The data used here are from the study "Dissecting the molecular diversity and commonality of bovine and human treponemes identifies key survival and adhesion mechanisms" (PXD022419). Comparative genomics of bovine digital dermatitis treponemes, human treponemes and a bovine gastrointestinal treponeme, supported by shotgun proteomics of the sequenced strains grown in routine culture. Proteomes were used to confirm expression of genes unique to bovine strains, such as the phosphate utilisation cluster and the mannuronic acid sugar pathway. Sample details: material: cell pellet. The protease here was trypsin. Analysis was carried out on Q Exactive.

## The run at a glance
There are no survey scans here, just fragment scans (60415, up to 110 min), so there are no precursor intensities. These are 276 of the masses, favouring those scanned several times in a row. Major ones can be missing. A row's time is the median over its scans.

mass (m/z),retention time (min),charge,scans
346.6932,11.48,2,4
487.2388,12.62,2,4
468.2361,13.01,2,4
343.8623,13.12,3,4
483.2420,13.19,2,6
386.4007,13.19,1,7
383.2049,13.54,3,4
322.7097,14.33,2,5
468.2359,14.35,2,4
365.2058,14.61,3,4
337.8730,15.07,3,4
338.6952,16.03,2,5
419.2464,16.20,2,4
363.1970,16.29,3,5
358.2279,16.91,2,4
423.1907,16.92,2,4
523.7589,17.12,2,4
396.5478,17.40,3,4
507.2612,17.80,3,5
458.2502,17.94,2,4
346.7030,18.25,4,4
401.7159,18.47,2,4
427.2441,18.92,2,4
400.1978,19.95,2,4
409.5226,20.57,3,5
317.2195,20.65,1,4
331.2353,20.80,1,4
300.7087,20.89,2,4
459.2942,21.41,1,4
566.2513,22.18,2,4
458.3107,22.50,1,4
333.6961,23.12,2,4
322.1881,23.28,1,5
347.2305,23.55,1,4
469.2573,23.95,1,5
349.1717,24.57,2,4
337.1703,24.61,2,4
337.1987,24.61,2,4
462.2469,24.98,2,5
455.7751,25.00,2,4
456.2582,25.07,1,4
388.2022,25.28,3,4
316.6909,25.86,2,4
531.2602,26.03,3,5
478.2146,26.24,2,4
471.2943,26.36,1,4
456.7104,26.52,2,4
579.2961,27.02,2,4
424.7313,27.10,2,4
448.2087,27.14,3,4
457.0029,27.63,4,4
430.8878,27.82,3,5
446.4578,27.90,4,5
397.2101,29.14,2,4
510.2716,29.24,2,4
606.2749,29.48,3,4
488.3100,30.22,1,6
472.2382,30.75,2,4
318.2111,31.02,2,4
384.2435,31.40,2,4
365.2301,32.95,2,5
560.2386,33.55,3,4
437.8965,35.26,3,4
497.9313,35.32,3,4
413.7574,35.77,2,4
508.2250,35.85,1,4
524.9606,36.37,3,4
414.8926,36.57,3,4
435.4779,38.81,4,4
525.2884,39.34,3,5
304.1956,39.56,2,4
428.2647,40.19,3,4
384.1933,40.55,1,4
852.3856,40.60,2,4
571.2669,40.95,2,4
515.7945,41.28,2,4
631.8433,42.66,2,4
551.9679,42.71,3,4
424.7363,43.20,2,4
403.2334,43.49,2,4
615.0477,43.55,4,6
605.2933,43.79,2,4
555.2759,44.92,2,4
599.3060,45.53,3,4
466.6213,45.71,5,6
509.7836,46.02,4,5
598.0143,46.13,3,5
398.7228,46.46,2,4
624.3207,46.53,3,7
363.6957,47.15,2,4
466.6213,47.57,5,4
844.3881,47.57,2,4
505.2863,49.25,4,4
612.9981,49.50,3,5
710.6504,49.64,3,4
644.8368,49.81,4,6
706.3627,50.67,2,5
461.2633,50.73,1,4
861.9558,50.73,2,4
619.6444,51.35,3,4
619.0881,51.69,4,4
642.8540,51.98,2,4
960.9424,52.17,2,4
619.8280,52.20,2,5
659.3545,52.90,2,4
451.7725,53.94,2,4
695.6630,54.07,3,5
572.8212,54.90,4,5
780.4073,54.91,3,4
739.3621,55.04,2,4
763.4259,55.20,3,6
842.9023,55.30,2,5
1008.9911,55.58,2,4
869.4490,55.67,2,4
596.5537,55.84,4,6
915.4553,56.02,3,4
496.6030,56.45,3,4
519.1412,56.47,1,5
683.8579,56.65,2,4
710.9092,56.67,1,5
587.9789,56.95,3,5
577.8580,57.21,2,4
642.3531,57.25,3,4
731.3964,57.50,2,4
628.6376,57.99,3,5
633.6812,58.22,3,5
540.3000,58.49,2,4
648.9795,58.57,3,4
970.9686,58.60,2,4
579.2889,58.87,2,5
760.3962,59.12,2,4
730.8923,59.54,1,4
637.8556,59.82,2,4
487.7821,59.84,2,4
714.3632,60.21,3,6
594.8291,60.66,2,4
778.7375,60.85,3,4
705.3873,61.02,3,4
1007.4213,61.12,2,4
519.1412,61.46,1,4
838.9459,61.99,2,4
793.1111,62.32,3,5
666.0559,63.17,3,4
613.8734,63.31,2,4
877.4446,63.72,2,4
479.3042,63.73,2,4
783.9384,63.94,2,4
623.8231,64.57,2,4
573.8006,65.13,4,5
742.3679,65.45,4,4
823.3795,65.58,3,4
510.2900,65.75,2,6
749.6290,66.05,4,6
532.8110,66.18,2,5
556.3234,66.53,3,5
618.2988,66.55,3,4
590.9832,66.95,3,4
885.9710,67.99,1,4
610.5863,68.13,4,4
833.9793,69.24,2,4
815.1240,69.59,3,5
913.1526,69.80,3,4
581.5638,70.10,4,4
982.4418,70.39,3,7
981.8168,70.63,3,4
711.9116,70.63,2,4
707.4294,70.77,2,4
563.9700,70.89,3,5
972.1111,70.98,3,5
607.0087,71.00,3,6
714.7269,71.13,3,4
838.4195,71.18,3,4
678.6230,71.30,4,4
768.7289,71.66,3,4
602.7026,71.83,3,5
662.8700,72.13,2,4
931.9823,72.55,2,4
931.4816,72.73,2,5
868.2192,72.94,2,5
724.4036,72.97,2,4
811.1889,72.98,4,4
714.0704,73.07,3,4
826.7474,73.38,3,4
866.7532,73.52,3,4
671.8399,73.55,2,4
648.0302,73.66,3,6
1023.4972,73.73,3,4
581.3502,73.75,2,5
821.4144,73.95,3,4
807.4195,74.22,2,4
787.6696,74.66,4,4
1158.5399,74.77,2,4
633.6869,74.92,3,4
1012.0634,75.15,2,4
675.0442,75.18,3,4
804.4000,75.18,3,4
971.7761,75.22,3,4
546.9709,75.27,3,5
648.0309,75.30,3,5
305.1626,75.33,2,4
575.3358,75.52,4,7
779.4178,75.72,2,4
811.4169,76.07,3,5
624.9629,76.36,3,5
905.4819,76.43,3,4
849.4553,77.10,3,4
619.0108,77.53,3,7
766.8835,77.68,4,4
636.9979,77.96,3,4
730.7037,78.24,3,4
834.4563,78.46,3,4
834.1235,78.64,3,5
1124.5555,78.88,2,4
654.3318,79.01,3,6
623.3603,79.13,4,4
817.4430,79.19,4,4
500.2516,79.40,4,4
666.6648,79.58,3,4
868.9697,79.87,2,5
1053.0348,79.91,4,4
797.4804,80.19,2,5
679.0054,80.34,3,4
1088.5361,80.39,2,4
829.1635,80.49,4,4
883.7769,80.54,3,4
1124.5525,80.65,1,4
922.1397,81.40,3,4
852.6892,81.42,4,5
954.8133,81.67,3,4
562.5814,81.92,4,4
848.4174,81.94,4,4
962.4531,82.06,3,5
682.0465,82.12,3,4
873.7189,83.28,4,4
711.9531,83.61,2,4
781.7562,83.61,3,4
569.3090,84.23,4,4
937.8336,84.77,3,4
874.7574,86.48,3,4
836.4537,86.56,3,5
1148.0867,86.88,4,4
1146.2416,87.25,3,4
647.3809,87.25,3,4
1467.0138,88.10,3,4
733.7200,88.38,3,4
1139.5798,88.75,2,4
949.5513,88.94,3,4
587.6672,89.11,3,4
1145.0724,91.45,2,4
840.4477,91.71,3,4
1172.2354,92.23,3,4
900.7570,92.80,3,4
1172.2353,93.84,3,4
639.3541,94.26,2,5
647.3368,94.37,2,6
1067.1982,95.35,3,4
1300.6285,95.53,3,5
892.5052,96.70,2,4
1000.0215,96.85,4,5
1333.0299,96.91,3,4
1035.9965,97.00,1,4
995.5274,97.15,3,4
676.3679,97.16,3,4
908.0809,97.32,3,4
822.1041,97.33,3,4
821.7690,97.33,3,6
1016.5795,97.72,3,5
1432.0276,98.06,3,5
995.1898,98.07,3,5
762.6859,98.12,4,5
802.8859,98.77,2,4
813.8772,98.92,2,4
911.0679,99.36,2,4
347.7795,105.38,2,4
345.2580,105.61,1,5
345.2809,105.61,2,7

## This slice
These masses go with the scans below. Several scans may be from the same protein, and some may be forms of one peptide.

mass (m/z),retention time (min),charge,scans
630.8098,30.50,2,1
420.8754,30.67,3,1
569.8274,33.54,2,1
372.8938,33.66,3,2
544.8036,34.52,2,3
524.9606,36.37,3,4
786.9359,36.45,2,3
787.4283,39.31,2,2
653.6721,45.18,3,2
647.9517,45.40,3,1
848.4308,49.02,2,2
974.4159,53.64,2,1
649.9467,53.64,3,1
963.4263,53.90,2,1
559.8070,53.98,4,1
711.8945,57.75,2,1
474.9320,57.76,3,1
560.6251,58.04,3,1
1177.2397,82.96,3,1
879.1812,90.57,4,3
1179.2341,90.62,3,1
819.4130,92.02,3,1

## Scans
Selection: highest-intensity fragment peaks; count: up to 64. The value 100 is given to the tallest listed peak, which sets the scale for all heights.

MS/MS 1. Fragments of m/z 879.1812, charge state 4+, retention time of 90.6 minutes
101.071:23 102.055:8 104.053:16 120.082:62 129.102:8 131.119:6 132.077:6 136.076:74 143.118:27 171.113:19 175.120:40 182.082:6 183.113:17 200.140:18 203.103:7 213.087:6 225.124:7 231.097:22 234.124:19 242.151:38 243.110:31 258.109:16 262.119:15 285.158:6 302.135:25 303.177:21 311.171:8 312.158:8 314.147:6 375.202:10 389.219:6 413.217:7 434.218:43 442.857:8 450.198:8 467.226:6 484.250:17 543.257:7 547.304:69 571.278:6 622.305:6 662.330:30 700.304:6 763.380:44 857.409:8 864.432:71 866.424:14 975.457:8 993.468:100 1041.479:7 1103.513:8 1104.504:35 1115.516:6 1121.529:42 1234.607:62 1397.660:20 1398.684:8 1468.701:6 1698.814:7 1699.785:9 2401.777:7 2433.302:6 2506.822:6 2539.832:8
ID: GLNQASTNASNGVNFIQVTEAYLQETTDIMQR
P(correct): 0.99
Protein: Flagellin (flaB, A0A0B7GSK7, Treponema phagedenis)
Fragment matches:
  175.120 y1
  303.177 y2
  434.218 y3
  547.304 y4
  662.330 y5
  763.380 y6
  864.432 y7
  993.468 y8
  1121.529 y9
  1234.607 y10
  1397.660 y11
  1468.701 y12
  1698.814 y14
  171.113 b2
  285.158 b3
  413.217 b4
  484.250 b5
  571.278 b6
  857.409 b9
  1115.516 b12
  975.457 y8-H2O
  1103.513 y9-H2O
  1104.504 y9-NH3
  467.226 b5-NH3
  1041.479 b11-NH3
  1699.785 b17-NH3
  143.118 a2
  203.103 TT internal
  213.087 TE-H2O internal
  231.097 TE internal
  234.124 NF-CO internal
  242.151 IQ internal
  243.110 NQ internal
  258.109 QE internal
  262.119 NF internal
  302.135 TEA internal
  314.147 NQA internal
  375.202 NFI internal
  389.219 FIQ internal
  101.071 Imm-Q
  102.055 Imm-E
  104.053 Imm-M
  120.082 Imm-F
  136.076 Imm-Y

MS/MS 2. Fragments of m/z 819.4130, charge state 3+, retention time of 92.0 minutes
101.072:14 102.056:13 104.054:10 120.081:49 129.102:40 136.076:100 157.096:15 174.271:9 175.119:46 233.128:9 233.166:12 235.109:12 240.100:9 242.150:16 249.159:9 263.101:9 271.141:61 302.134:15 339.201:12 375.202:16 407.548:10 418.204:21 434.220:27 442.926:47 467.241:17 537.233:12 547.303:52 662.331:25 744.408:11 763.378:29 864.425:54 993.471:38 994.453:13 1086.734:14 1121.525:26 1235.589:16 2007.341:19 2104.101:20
Against scan 1, this peptide measures about 1057.48 Da lighter. Shared peaks include scan 1's y1, y3, y4, y5, y6, y7, y8 and y9.
ID: GVNFIQVTEAYLQETTDIMQR
P(correct): 0.99
Protein: Flagellin (flaB, A0A0B7GSK7, Treponema phagedenis)
Fragment matches:
  175.119 y1
  434.220 y3
  547.303 y4
  662.331 y5
  763.378 y6
  864.425 y7
  993.471 y8
  1121.525 y9
  157.096 b2
  271.141 b3
  418.204 b4
  129.102 a2
  235.109 AY internal
  242.150 IQ internal
  302.134 TEA internal
  375.202 NFI internal
  101.072 Imm-Q
  102.056 Imm-E
  104.054 Imm-M
  120.081 Imm-F
  136.076 Imm-Y

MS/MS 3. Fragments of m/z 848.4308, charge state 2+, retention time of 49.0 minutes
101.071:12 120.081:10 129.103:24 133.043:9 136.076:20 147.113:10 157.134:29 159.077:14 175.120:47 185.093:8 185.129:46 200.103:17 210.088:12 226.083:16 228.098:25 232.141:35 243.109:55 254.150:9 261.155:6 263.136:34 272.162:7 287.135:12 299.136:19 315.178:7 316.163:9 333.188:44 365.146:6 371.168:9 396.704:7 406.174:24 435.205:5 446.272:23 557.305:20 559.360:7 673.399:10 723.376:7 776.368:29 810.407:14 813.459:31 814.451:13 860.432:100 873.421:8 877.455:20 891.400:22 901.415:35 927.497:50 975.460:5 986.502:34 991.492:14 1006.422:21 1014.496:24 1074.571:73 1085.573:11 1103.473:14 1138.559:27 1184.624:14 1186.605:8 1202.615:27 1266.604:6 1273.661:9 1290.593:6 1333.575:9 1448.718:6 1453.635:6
ID: IASSAQFNGM(+15.99)NLLTGR
P(correct): 0.99
Protein: Flagellin (flaB, A0A0B7GSK7, Treponema phagedenis)
Fragment matches:
  175.120 y1
  232.141 y2
  333.188 y3
  446.272 y4
  559.360 y5
  673.399 y6
  877.455 y8
  991.492 y9
  1138.559 y10
  1266.604 y11
  185.129 b2
  272.162 b3
  315.178 y3-H2O
  316.163 y3-NH3
  813.459 y8-CH4SO
  860.432 y8-NH3
  927.497 y9-CH4SO
  1074.571 y10-CH4SO
  1273.661 y12-CH4SO
  254.150 b3-H2O
  1006.422 b10-NH3
  157.134 a2
  287.135 SAQ internal
  101.071 Imm-Q
  120.081 Imm-F

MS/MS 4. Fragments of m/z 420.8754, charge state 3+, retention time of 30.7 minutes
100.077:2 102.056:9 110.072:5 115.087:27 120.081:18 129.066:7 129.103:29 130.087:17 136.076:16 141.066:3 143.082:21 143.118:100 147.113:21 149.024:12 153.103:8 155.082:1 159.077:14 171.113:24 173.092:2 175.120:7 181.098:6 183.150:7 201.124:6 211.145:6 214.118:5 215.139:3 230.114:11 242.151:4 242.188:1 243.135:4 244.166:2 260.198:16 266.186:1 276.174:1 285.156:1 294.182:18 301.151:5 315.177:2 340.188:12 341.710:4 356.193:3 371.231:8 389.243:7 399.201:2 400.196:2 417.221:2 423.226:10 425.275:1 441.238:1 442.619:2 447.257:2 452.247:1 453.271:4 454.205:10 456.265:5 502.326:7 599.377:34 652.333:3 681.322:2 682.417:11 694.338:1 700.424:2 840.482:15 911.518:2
ID: (-17.03)-QRADLGGYQNR
P(correct): 0.70
Competing matches: another sequence or form, 0.30
Protein: Flagellin (flaB, A0A0B7GSK7, Treponema phagedenis), if the peptide is right
Fragment matches:
  175.120 y1
  417.221 y3
  694.338 y6
  454.205 b4
  681.322 b7
  400.196 y3-NH3
  136.076 Imm-Y

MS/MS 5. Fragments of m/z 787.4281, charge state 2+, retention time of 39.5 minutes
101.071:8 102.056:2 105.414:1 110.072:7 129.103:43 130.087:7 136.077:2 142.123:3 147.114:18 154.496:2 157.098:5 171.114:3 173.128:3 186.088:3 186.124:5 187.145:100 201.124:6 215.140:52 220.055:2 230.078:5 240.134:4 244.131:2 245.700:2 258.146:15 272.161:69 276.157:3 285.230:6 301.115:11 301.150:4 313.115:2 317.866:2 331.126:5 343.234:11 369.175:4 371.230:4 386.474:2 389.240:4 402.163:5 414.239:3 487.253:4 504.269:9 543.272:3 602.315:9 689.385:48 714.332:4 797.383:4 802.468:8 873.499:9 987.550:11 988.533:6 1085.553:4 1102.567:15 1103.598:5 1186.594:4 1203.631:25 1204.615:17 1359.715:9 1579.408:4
ID: TLGVTNN(+0.98)AIGKDIEK
P(correct): 0.75
Competing matches: TLGVTN(+0.98)NAIGKDIEK, 0.25
Protein: Flagellin (flaB, A0A0B7GSK7, Treponema phagedenis)
Fragment matches, taking the likeliest candidate:
  147.114 y1
  276.157 y2
  389.240 y3
  504.269 y4
  689.385 y6
  802.468 y7
  873.499 y8
  988.533 y9
  1102.567 y10
  1203.631 y11
  602.315 y11++
  1359.715 y13
  215.140 b2
  272.161 b3
  371.230 b4
  129.103 y1-H2O
  130.087 y1-NH3
  258.146 y2-H2O
  1085.553 y10-NH3
  543.272 y10-NH3++
  1186.594 y11-NH3
  187.145 a2
  343.234 a4
  157.098 GV internal
  171.114 LG internal
  173.128 VT-CO internal
  186.124 GK internal
  201.124 VT internal
  230.078 NN(+0.98) internal
  244.131 KD internal
  301.115 NN(+0.98)A internal
  301.150 GKD internal
  313.115 TNN(+0.98)-H2O internal
  331.126 TNN(+0.98) internal
  402.163 TNN(+0.98)A internal
  414.239 IGKD internal
  102.056 Imm-E

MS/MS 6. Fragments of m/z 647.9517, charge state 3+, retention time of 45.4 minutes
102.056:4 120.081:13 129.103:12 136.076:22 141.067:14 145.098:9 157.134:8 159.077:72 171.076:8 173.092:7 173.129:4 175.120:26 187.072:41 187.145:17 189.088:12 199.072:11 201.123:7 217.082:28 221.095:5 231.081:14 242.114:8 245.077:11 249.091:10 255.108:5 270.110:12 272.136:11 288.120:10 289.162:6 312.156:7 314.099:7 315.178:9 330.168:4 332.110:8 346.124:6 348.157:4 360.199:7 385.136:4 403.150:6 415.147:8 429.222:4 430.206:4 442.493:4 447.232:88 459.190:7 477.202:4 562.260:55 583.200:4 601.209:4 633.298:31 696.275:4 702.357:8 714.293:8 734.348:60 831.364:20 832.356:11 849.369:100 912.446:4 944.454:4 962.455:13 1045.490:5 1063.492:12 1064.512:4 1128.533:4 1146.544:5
ID: DATDESIM(+15.99)TLDTADSANR
P(correct): 0.99
Protein: Flagellin (flaB, A0A0B7GSK7, Treponema phagedenis)
Fragment matches:
  175.120 y1
  289.162 y2
  360.199 y3
  447.232 y4
  562.260 y5
  633.298 y6
  734.348 y7
  849.369 y8
  962.455 y9
  1063.492 y10
  187.072 b2
  288.120 b3
  403.150 b4
  272.136 y2-NH3
  429.222 y4-H2O
  430.206 y4-NH3
  831.364 y8-H2O
  944.454 y9-H2O
  1045.490 y10-H2O
  1146.544 y11-CH4SO
  270.110 b3-H2O
  385.136 b4-H2O
  601.209 b6-H2O
  714.293 b7-H2O
  159.077 a2
  145.098 AT-CO internal
  173.092 AT internal
  173.129 SI-CO internal
  189.088 TD-CO internal
  199.072 TD-H2O internal
  201.123 SI internal
  217.082 TD internal
  221.095 M(+15.99)T-CO internal
  231.081 M(+15.99)T-H2O internal
  245.077 DE internal
  249.091 M(+15.99)T internal
  312.156 ESI-H2O internal
  314.099 DES-H2O internal
  330.168 ESI internal
  332.110 DES internal
  346.124 TDE internal
  348.157 SIM(+15.99) internal
  477.202 ESIM(+15.99) internal
  102.056 Imm-E

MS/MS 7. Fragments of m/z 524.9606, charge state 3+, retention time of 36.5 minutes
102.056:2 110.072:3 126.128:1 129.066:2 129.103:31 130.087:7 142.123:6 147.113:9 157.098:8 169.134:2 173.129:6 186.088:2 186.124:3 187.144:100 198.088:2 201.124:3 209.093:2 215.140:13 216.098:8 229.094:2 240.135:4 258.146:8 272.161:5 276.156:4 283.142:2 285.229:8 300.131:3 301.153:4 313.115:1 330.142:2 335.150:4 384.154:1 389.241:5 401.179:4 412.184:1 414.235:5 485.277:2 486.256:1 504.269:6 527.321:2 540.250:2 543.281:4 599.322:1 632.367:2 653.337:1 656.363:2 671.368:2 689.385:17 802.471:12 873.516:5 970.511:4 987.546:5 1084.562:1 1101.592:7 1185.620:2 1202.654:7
ID: TLGVTNNAIGKDIEK
P(correct): 0.99
Protein: Flagellin (flaB, A0A0B7GSK7, Treponema phagedenis)
Fragment matches:
  147.113 y1
  276.156 y2
  389.241 y3
  504.269 y4
  632.367 y5
  689.385 y6
  802.471 y7
  873.516 y8
  987.546 y9
  1101.592 y10
  1202.654 y11
  215.140 b2
  272.161 b3
  129.103 y1-H2O
  130.087 y1-NH3
  258.146 y2-H2O
  486.256 y4-H2O
  671.368 y6-H2O
  485.277 y9-H2O++
  1084.562 y10-NH3
  1185.620 y11-NH3
  187.144 a2
  157.098 GV internal
  173.129 VT-CO internal
  186.088 NA internal
  186.124 GK internal
  198.088 TN-H2O internal
  201.124 VT internal
  216.098 TN internal
  229.094 NN internal
  300.131 NNA internal
  301.153 GKD internal
  330.142 TNN internal
  401.179 TNNA internal
  414.235 IGKD internal
  102.056 Imm-E

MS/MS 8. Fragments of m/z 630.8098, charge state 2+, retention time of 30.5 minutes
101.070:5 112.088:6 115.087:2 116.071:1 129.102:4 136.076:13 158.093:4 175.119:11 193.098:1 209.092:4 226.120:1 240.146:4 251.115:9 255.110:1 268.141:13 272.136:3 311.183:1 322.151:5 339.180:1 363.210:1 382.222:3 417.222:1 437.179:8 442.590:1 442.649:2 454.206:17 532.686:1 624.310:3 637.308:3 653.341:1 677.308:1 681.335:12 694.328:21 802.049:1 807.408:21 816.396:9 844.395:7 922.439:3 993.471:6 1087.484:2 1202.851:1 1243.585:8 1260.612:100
ID: (-17.03)-QRADLGGYQNR
P(correct): 0.99
Protein: Flagellin (flaB, A0A0B7GSK7, Treponema phagedenis)
Fragment matches:
  175.119 y1
  417.222 y3
  637.308 y5
  694.328 y6
  807.408 y7
  922.439 y8
  993.471 y9
  268.141 b2
  339.180 b3
  454.206 b4
  624.310 b6
  681.335 b7
  844.395 b8
  158.093 y1-NH3
  272.136 y2-NH3
  677.308 y6-NH3
  251.115 b2-NH3
  322.151 b3-NH3
  437.179 b4-NH3
  240.146 a2
  311.183 a3
  653.341 a7
  816.396 a8
  1260.612 prec
  101.070 Imm-Q
  112.088 Imm-R-NH3
  136.076 Imm-Y

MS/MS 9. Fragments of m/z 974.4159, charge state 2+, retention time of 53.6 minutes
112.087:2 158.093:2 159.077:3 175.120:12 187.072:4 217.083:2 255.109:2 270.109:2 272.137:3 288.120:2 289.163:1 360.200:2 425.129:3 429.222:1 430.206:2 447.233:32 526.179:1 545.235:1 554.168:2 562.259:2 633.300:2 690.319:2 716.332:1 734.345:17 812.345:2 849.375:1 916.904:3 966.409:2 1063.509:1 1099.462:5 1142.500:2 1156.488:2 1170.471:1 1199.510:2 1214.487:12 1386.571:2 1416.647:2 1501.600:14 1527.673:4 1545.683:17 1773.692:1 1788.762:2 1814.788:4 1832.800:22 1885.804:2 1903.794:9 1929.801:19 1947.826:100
Relative to scan 6, this peptide measures about 5.98 Da heavier. The peaks in common include that scan's y2, y3, y4, y5, y6, y7, y8 and y10.
ID: DATDESIMTLDTADSANR, carrying a sodium ion in place of a proton (+21.982 Da) at an undetermined site
P(correct): 0.90
Protein: Flagellin (flaB, A0A0B7GSK7, Treponema phagedenis)
Fragment matches:
  175.120 y1
  289.163 y2
  360.200 y3
  447.233 y4
  562.259 y5
  633.300 y6
  734.345 y7
  849.375 y8
  1063.509 y10
  1545.683 y14
  1832.800 y17
  916.904 y17++
  187.072 b2
  288.120 b3
  554.168 b5
  1099.462 b10
  1214.487 b11
  1386.571 b13
  1501.600 b14
  158.093 y1-NH3
  272.137 y2-NH3
  429.222 y4-H2O
  430.206 y4-NH3
  545.235 y5-NH3
  716.332 y7-H2O
  1527.673 y14-H2O
  1814.788 y17-H2O
  270.109 b3-H2O
  159.077 a2
  526.179 a5
  1947.826 prec
  217.083 TD internal
  112.087 Imm-R-NH3

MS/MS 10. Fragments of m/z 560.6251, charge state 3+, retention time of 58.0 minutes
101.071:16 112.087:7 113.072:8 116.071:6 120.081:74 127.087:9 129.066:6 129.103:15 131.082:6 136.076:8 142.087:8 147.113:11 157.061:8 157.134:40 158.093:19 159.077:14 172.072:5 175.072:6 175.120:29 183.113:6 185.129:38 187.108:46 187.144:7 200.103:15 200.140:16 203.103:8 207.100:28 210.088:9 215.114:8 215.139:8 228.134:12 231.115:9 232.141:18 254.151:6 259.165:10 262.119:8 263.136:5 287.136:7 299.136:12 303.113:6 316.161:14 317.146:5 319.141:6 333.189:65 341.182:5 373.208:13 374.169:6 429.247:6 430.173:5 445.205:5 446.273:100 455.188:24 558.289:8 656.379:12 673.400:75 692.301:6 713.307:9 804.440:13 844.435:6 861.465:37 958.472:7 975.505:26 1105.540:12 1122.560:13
Against scan 3, this peptide measures about 15.99 Da lighter. Shared peaks include that scan's b2, y1, y2, y3, y4 and y6. Shifted by that mass: that scan's y8 to 861.465, y9 to 975.505.
ID: IASSAQFNGMNLLTGR
P(correct): 0.99
Protein: Flagellin (flaB, A0A0B7GSK7, Treponema phagedenis)
Fragment matches:
  175.120 y1
  232.141 y2
  333.189 y3
  446.273 y4
  673.400 y6
  804.440 y7
  861.465 y8
  975.505 y9
  185.129 b2
  558.289 b6
  158.093 y1-NH3
  215.114 y2-NH3
  316.161 y3-NH3
  429.247 y4-NH3
  656.379 y6-NH3
  844.435 y8-NH3
  958.472 y9-NH3
  1105.540 y10-NH3
  254.151 b3-H2O
  341.182 b4-H2O
  157.134 a2
  131.082 AS-CO internal
  157.061 SS-H2O internal
  159.077 AS internal
  172.072 NG internal
  175.072 SS internal
  187.144 LT-CO internal
  200.103 AQ internal
  200.140 NL-CO internal
  215.139 LT internal
  228.134 NL internal
  262.119 FN internal
  287.136 SAQ internal
  303.113 NGM internal
  317.146 ASSA internal
  319.141 FNG internal
  374.169 SSAQ internal
  101.071 Imm-Q
  112.087 Imm-R-NH3
  120.081 Imm-F

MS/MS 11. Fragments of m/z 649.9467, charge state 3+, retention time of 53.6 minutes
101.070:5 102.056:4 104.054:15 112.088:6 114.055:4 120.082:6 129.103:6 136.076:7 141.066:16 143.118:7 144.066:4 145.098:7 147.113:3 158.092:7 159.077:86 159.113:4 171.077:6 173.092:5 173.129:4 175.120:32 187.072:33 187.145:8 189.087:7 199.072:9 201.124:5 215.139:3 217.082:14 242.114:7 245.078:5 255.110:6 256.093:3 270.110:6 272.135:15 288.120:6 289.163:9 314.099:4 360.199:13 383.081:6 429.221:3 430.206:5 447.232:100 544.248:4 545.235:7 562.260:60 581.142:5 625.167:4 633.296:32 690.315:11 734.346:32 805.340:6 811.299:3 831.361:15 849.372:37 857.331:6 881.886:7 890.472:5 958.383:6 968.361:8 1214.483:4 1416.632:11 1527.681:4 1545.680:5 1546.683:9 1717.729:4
The same neutral mass as scan 9, at another charge and at about the same time. Shared peaks include scan 9's y2, y3, y4, y5, y6, y7, y8 and y14.
ID: DATDESIMTLDTADSANR and a sodium ion in place of a proton (+21.982 Da), position not fixed by the fragments
P(correct): 0.90
Protein: Flagellin (flaB, A0A0B7GSK7, Treponema phagedenis)
Fragment matches:
  175.120 y1
  289.163 y2
  360.199 y3
  447.232 y4
  562.260 y5
  633.296 y6
  734.346 y7
  849.372 y8
  1545.680 y14
  187.072 b2
  288.120 b3
  1214.483 b11
  158.092 y1-NH3
  272.135 y2-NH3
  429.221 y4-H2O
  430.206 y4-NH3
  544.248 y5-H2O
  545.235 y5-NH3
  831.361 y8-H2O
  1527.681 y14-H2O
  270.110 b3-H2O
  968.361 b9-H2O
  159.077 a2
  145.098 AT-CO internal
  173.092 AT internal
  173.129 SI-CO internal
  187.145 TL-CO internal
  189.087 TD-CO internal
  199.072 TD-H2O internal
  201.124 SI internal
  215.139 TL internal
  217.082 TD internal
  104.054 Imm-M
  112.088 Imm-R-NH3
  1546.683 y14 isotope

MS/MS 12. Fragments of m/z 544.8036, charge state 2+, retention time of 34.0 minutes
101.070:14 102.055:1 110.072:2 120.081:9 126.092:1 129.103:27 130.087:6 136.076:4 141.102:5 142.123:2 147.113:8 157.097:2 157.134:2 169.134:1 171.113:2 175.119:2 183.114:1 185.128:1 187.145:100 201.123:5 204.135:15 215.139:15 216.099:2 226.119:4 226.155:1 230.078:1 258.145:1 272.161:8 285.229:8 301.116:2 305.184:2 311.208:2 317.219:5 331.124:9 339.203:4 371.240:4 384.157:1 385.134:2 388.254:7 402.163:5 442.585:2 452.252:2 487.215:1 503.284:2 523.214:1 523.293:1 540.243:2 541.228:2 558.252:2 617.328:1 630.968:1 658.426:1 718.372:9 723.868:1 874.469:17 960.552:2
Against scan 7, the neutral mass is about 484.27 Da lighter. The peaks in common include that scan's b2, b3 and y1. Moved by the same mass: scan 7's y9 to 503.284 (y5 here), y10 to 617.328 (y6 here), y11 to 718.372 (y7 here).
ID: TLGVTNN(+0.98)AIGK
P(correct): 0.95
Protein: Flagellin (flaB, A0A0B7GSK7, Treponema phagedenis)
Fragment matches:
  147.113 y1
  204.135 y2
  317.219 y3
  388.254 y4
  503.284 y5
  617.328 y6
  718.372 y7
  874.469 y9
  215.139 b2
  272.161 b3
  129.103 y1-H2O
  130.087 y1-NH3
  187.145 a2
  157.097 GV internal
  157.134 AI-CO internal
  171.113 LG internal
  183.114 VT-H2O internal
  185.128 AI internal
  201.123 VT internal
  216.099 TN internal
  230.078 NN(+0.98) internal
  258.145 GVT internal
  301.116 NN(+0.98)A internal
  331.124 TNN(+0.98) internal
  402.163 TNN(+0.98)A internal

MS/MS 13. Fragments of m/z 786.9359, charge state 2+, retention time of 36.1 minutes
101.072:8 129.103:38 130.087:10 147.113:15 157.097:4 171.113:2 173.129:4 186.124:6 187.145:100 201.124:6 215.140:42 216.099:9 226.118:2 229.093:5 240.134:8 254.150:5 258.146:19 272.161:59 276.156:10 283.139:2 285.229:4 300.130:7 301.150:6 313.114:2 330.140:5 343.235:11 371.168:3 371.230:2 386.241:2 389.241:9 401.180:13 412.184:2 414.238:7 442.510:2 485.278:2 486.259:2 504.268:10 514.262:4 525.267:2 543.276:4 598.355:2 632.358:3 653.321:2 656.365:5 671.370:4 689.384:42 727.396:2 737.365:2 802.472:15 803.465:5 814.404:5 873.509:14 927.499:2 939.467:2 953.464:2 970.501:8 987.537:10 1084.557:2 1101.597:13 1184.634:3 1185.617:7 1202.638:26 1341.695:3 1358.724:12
The same neutral mass as scan 7, at another charge and at about the same time. The peaks in common include that scan's y4, y5, y6, y7, y8, y9, y10 and y11.
ID: TLGVTNNAIGKDIEK
P(correct): 0.99
Protein: Flagellin (flaB, A0A0B7GSK7, Treponema phagedenis)
Fragment matches:
  147.113 y1
  276.156 y2
  389.241 y3
  504.268 y4
  632.358 y5
  689.384 y6
  802.472 y7
  873.509 y8
  987.537 y9
  1101.597 y10
  1202.638 y11
  1358.724 y13
  215.140 b2
  272.161 b3
  371.230 b4
  1184.634 b12
  129.103 y1-H2O
  130.087 y1-NH3
  258.146 y2-H2O
  486.259 y4-H2O
  671.370 y6-H2O
  485.278 y9-H2O++
  1084.557 y10-NH3
  1185.617 y11-NH3
  1341.695 y13-NH3
  727.396 y14-H2O++
  254.150 b3-H2O
  187.145 a2
  343.235 a4
  157.097 GV internal
  171.113 LG internal
  173.129 VT-CO internal
  186.124 GK internal
  201.124 VT internal
  216.099 TN internal
  229.093 NN internal
  300.130 NNA internal
  301.150 GKD internal
  330.140 TNN internal
  401.180 TNNA internal
  414.238 IGKD internal

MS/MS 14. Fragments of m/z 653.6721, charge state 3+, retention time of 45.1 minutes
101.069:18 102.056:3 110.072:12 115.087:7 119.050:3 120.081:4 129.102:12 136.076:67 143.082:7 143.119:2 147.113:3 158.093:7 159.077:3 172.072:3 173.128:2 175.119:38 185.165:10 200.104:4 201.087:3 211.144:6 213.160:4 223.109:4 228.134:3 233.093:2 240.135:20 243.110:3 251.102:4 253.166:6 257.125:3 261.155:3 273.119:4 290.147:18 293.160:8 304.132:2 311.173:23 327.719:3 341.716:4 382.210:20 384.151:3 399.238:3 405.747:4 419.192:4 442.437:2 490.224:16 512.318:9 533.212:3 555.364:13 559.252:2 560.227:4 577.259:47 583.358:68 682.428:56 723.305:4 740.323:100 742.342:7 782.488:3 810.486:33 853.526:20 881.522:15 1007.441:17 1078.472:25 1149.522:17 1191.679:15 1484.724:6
ID: IRELAVQAAN(-17.03)GIYSAEDR
P(correct): 0.35
Competing matches: LRELAVQAAN(-17.03)GIYSAEDR, 0.35; another sequence or form, 0.30
Protein: Flagellin (flaB, A0A0B7GSK7, Treponema phagedenis), if the peptide is right
Fragment matches, taking the likeliest candidate:
  175.119 y1
  290.147 y2
  419.192 y3
  490.224 y4
  577.259 y5
  740.323 y6
  1007.441 y9
  1078.472 y10
  1149.522 y11
  399.238 b3
  512.318 b4
  583.358 b5
  682.428 b6
  341.716 b6++
  810.486 b7
  405.747 b7++
  881.522 b8
  158.093 y1-NH3
  273.119 y2-NH3
  559.252 y5-H2O
  560.227 y5-NH3
  723.305 y6-NH3
  253.166 b2-NH3
  382.210 b3-NH3
  555.364 a5
  782.488 a7
  853.526 a8
  115.087 AA-CO internal
  143.082 AA internal
  159.077 SA internal
  200.104 QA internal
  201.087 AE internal
  223.109 YS-CO internal
  228.134 VQ internal
  233.093 YS-H2O internal
  251.102 YS internal
  102.056 Imm-E
  136.076 Imm-Y

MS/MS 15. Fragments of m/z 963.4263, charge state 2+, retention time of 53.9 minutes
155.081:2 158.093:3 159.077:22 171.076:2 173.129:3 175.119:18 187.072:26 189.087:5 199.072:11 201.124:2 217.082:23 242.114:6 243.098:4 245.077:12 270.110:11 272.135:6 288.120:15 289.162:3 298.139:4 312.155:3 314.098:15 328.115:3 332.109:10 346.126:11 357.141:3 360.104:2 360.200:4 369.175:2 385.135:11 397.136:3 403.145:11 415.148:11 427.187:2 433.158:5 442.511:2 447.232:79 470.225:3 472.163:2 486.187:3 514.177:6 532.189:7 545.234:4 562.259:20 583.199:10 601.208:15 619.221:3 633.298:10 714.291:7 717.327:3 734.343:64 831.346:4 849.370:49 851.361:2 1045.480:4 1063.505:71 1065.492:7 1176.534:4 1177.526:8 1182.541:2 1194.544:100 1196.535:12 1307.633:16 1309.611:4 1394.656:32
Against scan 6, the neutral mass is about 16.00 Da lighter. Recurring here: that scan's y2, y3, y4, y5, y6, y7, y8 and y10.
ID: DATDESIMTLDTADSANR
P(correct): 0.99
Protein: Flagellin (flaB, A0A0B7GSK7, Treponema phagedenis)
Fragment matches:
  175.119 y1
  289.162 y2
  360.200 y3
  447.232 y4
  562.259 y5
  633.298 y6
  734.343 y7
  849.370 y8
  1063.505 y10
  1194.544 y11
  1307.633 y12
  1394.656 y13
  187.072 b2
  288.120 b3
  403.145 b4
  532.189 b5
  619.221 b6
  158.093 y1-NH3
  272.135 y2-NH3
  545.234 y5-NH3
  1176.534 y11-H2O
  1177.526 y11-NH3
  270.110 b3-H2O
  385.135 b4-H2O
  514.177 b5-H2O
  601.208 b6-H2O
  714.291 b7-H2O
  159.077 a2
  173.129 SI-CO internal
  189.087 TD-CO internal
  199.072 TD-H2O internal
  201.124 SI internal
  217.082 TD internal
  245.077 DE internal
  314.098 DES-H2O internal
  328.115 TDE-H2O internal
  332.109 DES internal
  346.126 TDE internal
  433.158 TDES internal

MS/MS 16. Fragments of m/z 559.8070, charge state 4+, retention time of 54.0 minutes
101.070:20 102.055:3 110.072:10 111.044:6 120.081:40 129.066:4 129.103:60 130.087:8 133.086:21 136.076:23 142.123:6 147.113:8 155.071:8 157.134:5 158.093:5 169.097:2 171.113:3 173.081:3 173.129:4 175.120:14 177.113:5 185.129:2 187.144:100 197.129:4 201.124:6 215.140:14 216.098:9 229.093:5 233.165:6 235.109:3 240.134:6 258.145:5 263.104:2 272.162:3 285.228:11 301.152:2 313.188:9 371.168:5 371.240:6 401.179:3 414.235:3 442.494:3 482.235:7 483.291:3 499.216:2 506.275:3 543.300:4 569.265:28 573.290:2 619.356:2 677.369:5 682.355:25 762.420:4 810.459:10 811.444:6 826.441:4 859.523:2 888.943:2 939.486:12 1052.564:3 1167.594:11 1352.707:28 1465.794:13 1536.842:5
Against scan 7, the neutral mass is about 663.34 Da heavier. The peaks in common include scan 7's b2 and b3. Moved by the same mass: that scan's y1 to 810.459 (y7 here), y2 to 939.486 (y8 here), y3 to 1052.564 (y9 here), y4 to 1167.594 (y10 here), y6 to 1352.707 (y12 here).
ID: TLGVTNNAIGKDIEKLSSGYR
P(correct): 0.99
Protein: Flagellin (flaB, A0A0B7GSK7, Treponema phagedenis)
Fragment matches:
  175.120 y1
  482.235 y4
  569.265 y5
  682.355 y6
  810.459 y7
  939.486 y8
  1052.564 y9
  1167.594 y10
  1352.707 y12
  1465.794 y13
  1536.842 y14
  215.140 b2
  272.162 b3
  158.093 y1-NH3
  197.129 b2-H2O
  187.144 a2
  157.134 AI-CO internal
  171.113 LG internal
  173.129 VT-CO internal
  185.129 AI internal
  201.124 VT internal
  216.098 TN internal
  229.093 NN internal
  240.134 EK-H2O internal
  258.145 EK internal
  301.152 GKD internal
  401.179 TNNA internal
  414.235 IGKD internal
  102.055 Imm-E
  136.076 Imm-Y

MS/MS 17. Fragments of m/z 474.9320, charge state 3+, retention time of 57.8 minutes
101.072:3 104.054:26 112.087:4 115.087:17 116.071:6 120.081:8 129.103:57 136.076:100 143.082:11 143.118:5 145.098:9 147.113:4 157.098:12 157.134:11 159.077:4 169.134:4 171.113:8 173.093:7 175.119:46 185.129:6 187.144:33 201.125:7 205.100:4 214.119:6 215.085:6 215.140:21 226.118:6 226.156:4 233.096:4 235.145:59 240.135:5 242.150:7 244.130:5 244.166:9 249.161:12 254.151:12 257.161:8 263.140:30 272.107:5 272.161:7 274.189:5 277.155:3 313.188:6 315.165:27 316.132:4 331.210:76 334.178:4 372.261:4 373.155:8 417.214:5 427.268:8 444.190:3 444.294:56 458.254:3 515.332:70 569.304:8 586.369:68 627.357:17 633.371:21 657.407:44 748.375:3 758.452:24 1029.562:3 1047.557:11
ID: VYIGTMTAAALGVR
P(correct): 0.99
Protein: Flagellin (flaB, A0A0B7GSK7, Treponema phagedenis)
Fragment matches:
  175.119 y1
  274.189 y2
  331.210 y3
  444.294 y4
  515.332 y5
  586.369 y6
  657.407 y7
  758.452 y8
  1047.557 y11
  263.140 b2
  257.161 y2-NH3
  427.268 y4-NH3
  1029.562 y11-H2O
  748.375 b7-H2O
  235.145 a2
  115.087 AA-CO internal
  129.103 GV-CO internal
  143.082 AA internal
  143.118 IG-CO internal
  145.098 TA-CO internal
  157.098 GV internal
  157.134 AL-CO internal
  159.077 GT internal
  171.113 IG internal
  173.093 TA internal
  185.129 AL internal
  205.100 TM-CO internal
  214.119 AAA internal
  215.085 TM-H2O internal
  226.118 TAA-H2O internal
  233.096 TM internal
  242.150 ALG internal
  244.130 TAA internal
  249.161 YI-CO internal
  254.151 IGT-H2O internal
  272.161 IGT internal
  277.155 YI internal
  313.188 AALG internal
  315.165 TAAA internal
  334.178 YIG internal
  104.054 Imm-M
  112.087 Imm-R-NH3
  136.076 Imm-Y

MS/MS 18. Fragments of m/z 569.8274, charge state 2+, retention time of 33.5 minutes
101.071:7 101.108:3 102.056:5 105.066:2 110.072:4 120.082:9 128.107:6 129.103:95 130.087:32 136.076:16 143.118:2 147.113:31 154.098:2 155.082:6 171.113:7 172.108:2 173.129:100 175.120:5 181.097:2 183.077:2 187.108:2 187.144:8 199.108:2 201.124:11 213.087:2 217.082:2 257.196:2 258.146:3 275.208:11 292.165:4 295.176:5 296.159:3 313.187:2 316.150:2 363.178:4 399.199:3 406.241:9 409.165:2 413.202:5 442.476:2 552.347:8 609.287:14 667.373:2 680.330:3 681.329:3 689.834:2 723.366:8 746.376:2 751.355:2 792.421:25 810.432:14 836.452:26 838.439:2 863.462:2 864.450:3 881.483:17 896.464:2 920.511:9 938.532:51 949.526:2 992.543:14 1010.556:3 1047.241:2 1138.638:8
ID: SIGTIDAALKK with a sodium ion in place of a proton (+21.982 Da); the site is not settled
P(correct): 0.90
Protein: Flagellin (flaB, A0A0B7GSK7, Treponema phagedenis)
Fragment matches:
  147.113 y1
  275.208 y2
  667.373 y6
  938.532 y9
  201.124 b2
  258.146 b3
  609.287 b6
  680.330 b7
  751.355 b8
  864.450 b9
  992.543 b10
  129.103 y1-H2O
  130.087 y1-NH3
  257.196 y2-H2O
  920.511 y9-H2O
  173.129 a2
  723.366 a8
  836.452 a9
  143.118 IG-CO internal
  171.113 IG internal
  101.108 Imm-K

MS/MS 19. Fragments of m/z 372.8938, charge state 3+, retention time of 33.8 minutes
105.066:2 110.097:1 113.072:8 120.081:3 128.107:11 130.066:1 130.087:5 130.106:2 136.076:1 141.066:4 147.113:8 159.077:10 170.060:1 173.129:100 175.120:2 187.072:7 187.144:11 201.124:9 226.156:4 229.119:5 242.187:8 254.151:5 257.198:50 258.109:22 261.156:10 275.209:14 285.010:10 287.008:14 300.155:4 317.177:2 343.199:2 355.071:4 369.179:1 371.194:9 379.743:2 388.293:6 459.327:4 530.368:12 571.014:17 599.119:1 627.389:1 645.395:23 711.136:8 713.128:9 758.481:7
Against scan 18, the neutral mass is about 21.98 Da lighter. Recurring here: that scan's b2, y1 and y2. Moved by the same mass: scan 18's y6 to 645.395.
ID: SIGTIDAALKK
P(correct): 0.99
Protein: Flagellin (flaB, A0A0B7GSK7, Treponema phagedenis)
Fragment matches:
  147.113 y1
  275.209 y2
  388.293 y3
  459.327 y4
  530.368 y5
  645.395 y6
  758.481 y7
  379.743 y7++
  201.124 b2
  130.087 y1-NH3
  257.198 y2-H2O
  627.389 y6-H2O
  173.129 a2
  141.066 GT-H2O internal
  159.077 GT internal
  187.072 DA internal
  229.119 ID internal
  242.187 LK internal
  258.109 DAA internal
  300.155 IDA internal
  371.194 IDAA internal

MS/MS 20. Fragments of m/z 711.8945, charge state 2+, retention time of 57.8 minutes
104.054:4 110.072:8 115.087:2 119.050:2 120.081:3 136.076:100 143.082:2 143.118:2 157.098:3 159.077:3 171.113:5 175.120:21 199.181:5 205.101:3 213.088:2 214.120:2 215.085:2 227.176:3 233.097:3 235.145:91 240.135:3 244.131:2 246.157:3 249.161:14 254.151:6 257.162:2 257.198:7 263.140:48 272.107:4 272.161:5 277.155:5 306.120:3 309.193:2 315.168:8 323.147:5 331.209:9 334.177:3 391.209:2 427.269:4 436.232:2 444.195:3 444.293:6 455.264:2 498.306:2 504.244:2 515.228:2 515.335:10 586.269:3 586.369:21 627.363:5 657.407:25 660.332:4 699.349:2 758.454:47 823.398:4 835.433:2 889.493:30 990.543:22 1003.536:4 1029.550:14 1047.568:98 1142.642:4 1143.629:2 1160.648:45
Same neutral mass as scan 17, at another charge and at about the same time. Shared peaks include scan 17's y1, y3, y4, y5, y6, y7, y8 and y11.
ID: VYIGTMTAAALGVR
P(correct): 0.99
Protein: Flagellin (flaB, A0A0B7GSK7, Treponema phagedenis)
Fragment matches:
  175.120 y1
  331.209 y3
  444.293 y4
  515.335 y5
  586.369 y6
  657.407 y7
  758.454 y8
  889.493 y9
  990.543 y10
  1047.568 y11
  1160.648 y12
  263.140 b2
  257.162 y2-NH3
  427.269 y4-NH3
  498.306 y5-NH3
  1029.550 y11-H2O
  1142.642 y12-H2O
  1143.629 y12-NH3
  235.145 a2
  115.087 AA-CO internal
  143.082 AA internal
  143.118 IG-CO internal
  157.098 GV internal
  159.077 GT internal
  171.113 IG internal
  205.101 TM-CO internal
  214.120 AAA internal
  215.085 TM-H2O internal
  233.097 TM internal
  244.131 TAA internal
  249.161 YI-CO internal
  254.151 IGT-H2O internal
  272.161 IGT internal
  277.155 YI internal
  315.168 TAAA internal
  334.177 YIG internal
  104.054 Imm-M
  136.076 Imm-Y

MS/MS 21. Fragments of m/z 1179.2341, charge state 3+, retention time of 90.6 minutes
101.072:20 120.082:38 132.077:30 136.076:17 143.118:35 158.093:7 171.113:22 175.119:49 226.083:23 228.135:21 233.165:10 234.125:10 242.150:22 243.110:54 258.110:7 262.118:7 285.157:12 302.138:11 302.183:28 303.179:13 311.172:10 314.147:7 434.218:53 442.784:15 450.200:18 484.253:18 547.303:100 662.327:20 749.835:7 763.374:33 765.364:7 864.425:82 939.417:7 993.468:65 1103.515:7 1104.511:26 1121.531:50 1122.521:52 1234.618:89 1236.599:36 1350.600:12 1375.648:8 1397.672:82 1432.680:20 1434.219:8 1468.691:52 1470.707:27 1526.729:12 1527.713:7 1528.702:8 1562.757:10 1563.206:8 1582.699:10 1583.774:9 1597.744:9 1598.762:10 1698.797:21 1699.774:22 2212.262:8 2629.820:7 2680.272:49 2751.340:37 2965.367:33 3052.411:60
ID: none found

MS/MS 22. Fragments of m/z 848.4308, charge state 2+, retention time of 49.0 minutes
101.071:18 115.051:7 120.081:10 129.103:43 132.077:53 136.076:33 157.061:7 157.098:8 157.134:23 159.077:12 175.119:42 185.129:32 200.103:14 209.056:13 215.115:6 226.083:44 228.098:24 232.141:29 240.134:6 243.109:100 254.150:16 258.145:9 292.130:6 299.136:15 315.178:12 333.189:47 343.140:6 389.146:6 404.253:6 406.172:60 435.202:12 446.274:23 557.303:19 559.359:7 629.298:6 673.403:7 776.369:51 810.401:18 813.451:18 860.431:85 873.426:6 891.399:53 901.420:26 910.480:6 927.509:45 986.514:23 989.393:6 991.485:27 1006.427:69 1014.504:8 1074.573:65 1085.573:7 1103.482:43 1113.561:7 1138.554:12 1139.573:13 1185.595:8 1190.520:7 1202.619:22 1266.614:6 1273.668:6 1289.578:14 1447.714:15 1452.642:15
Same precursor as scan 3 and at about the same time. Recurring here: that scan's y1, y2, y3, y4, y5, y6, y10 and y11.
ID: IASSAQFNGM(+15.99)NLLTGR
P(correct): 0.99
Protein: Flagellin (flaB, A0A0B7GSK7, Treponema phagedenis)
Fragment matches:
  175.119 y1
  232.141 y2
  333.189 y3
  446.274 y4
  559.359 y5
  673.403 y6
  1138.554 y10
  1266.614 y11
  185.129 b2
  215.115 y2-NH3
  315.178 y3-H2O
  860.431 y8-NH3
  1074.573 y10-CH4SO
  1273.668 y12-CH4SO
  254.150 b3-H2O
  1006.427 b10-NH3
  157.134 a2
  101.071 Imm-Q
  120.081 Imm-F

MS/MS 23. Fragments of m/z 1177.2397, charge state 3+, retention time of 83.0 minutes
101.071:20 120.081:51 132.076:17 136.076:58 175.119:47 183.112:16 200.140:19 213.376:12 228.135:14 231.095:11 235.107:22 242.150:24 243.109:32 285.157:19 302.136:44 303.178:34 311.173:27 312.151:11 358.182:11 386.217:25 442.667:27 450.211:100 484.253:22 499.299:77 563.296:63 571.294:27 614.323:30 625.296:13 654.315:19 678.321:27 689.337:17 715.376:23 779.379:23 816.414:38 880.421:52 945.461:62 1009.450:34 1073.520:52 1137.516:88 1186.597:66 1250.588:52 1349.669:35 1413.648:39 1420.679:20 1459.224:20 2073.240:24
Compared with scan 1, the neutral mass is about 16.00 Da heavier. The peaks in common include scan 1's b3, b5, y1 and y2. Moved by the same mass: scan 1's y3 to 450.211, y4 to 563.296, y5 to 678.321, y6 to 779.379, y7 to 880.421.
ID: GLNQASTNASNGVNFIQVTEAYLQETTDIM(+15.99)QR
P(correct): 0.75
Competing matches: GLNQASQNASNGISFIQVTEGYLQETTDIM(+15.99)QR, 0.10
Protein: Flagellin (flaB, A0A0B7GSK7, Treponema phagedenis), if the peptide is right
Fragment matches, taking the likeliest candidate:
  175.119 y1
  303.178 y2
  450.211 y3
  563.296 y4
  678.321 y5
  779.379 y6
  880.421 y7
  1009.450 y8
  1137.516 y9
  1250.588 y10
  1413.648 y11
  285.157 b3
  484.253 b5
  571.294 b6
  386.217 y3-CH4SO
  499.299 y4-CH4SO
  614.323 y5-CH4SO
  715.376 y6-CH4SO
  945.461 y8-CH4SO
  1073.520 y9-CH4SO
  1349.669 y11-CH4SO
  1420.679 y25-H2O++
  654.315 b7-H2O
  200.140 LN-CO internal
  228.135 LN internal
  235.107 AY internal
  242.150 IQ internal
  243.109 NQ internal
  302.136 TEA internal
  101.071 Imm-Q
  120.081 Imm-F
  136.076 Imm-Y

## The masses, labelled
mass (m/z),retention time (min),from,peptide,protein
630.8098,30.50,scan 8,(-17.03)-QRADLGGYQNR,flaB
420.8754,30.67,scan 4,(-17.03)-QRADLGGYQNR (uncertain),"flaB, if the peptide is right"
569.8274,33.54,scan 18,"SIGTIDAALKK plus a sodium ion in place of a proton (+21.982 Da), site not determined",flaB
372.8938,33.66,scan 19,SIGTIDAALKK,flaB
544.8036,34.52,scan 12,TLGVTNN(+0.98)AIGK,flaB
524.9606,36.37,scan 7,TLGVTNNAIGKDIEK,flaB
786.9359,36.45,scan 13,TLGVTNNAIGKDIEK,flaB
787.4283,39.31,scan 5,TLGVTNN(+0.98)AIGKDIEK (site uncertain),flaB
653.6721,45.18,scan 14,IRELAVQAAN(-17.03)GIYSAEDR (only a guess),"flaB, if the peptide is right"
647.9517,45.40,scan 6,DATDESIM(+15.99)TLDTADSANR,flaB
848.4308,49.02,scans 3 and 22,IASSAQFNGM(+15.99)NLLTGR,flaB
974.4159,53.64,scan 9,DATDESIMTLDTADSANR + a sodium ion in place of a proton (+21.982 Da) (site open),flaB
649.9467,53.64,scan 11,DATDESIMTLDTADSANR with a sodium ion in place of a proton (+21.982 Da) (unlocalised),flaB
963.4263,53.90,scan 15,DATDESIMTLDTADSANR,flaB
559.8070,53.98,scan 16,TLGVTNNAIGKDIEKLSSGYR,flaB
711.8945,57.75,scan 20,VYIGTMTAAALGVR,flaB
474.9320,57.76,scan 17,VYIGTMTAAALGVR,flaB
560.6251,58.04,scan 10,IASSAQFNGMNLLTGR,flaB
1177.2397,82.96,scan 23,GLNQASTNASNGVNFIQVTEAYLQETTDIM(+15.99)QR (uncertain),"flaB, if the peptide is right"
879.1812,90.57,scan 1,GLNQASTNASNGVNFIQVTEAYLQETTDIMQR,flaB
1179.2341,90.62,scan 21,no label,-
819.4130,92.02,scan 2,GVNFIQVTEAYLQETTDIMQR,flaB

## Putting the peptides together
- Scans 1, 2, 3, 5, 6, 7, 8, 9, 10, 11, 12, 13, 15, 16, 17, 18, 19, 20 and 22: 10 peptides of Flagellin (flaB, A0A0B7GSK7, Treponema phagedenis). These scans cover residues 15-35, 58-89, 124-139, 167-209 and 213-223 of its 286 residues. Scans 4, 14 and 23 may belong here too.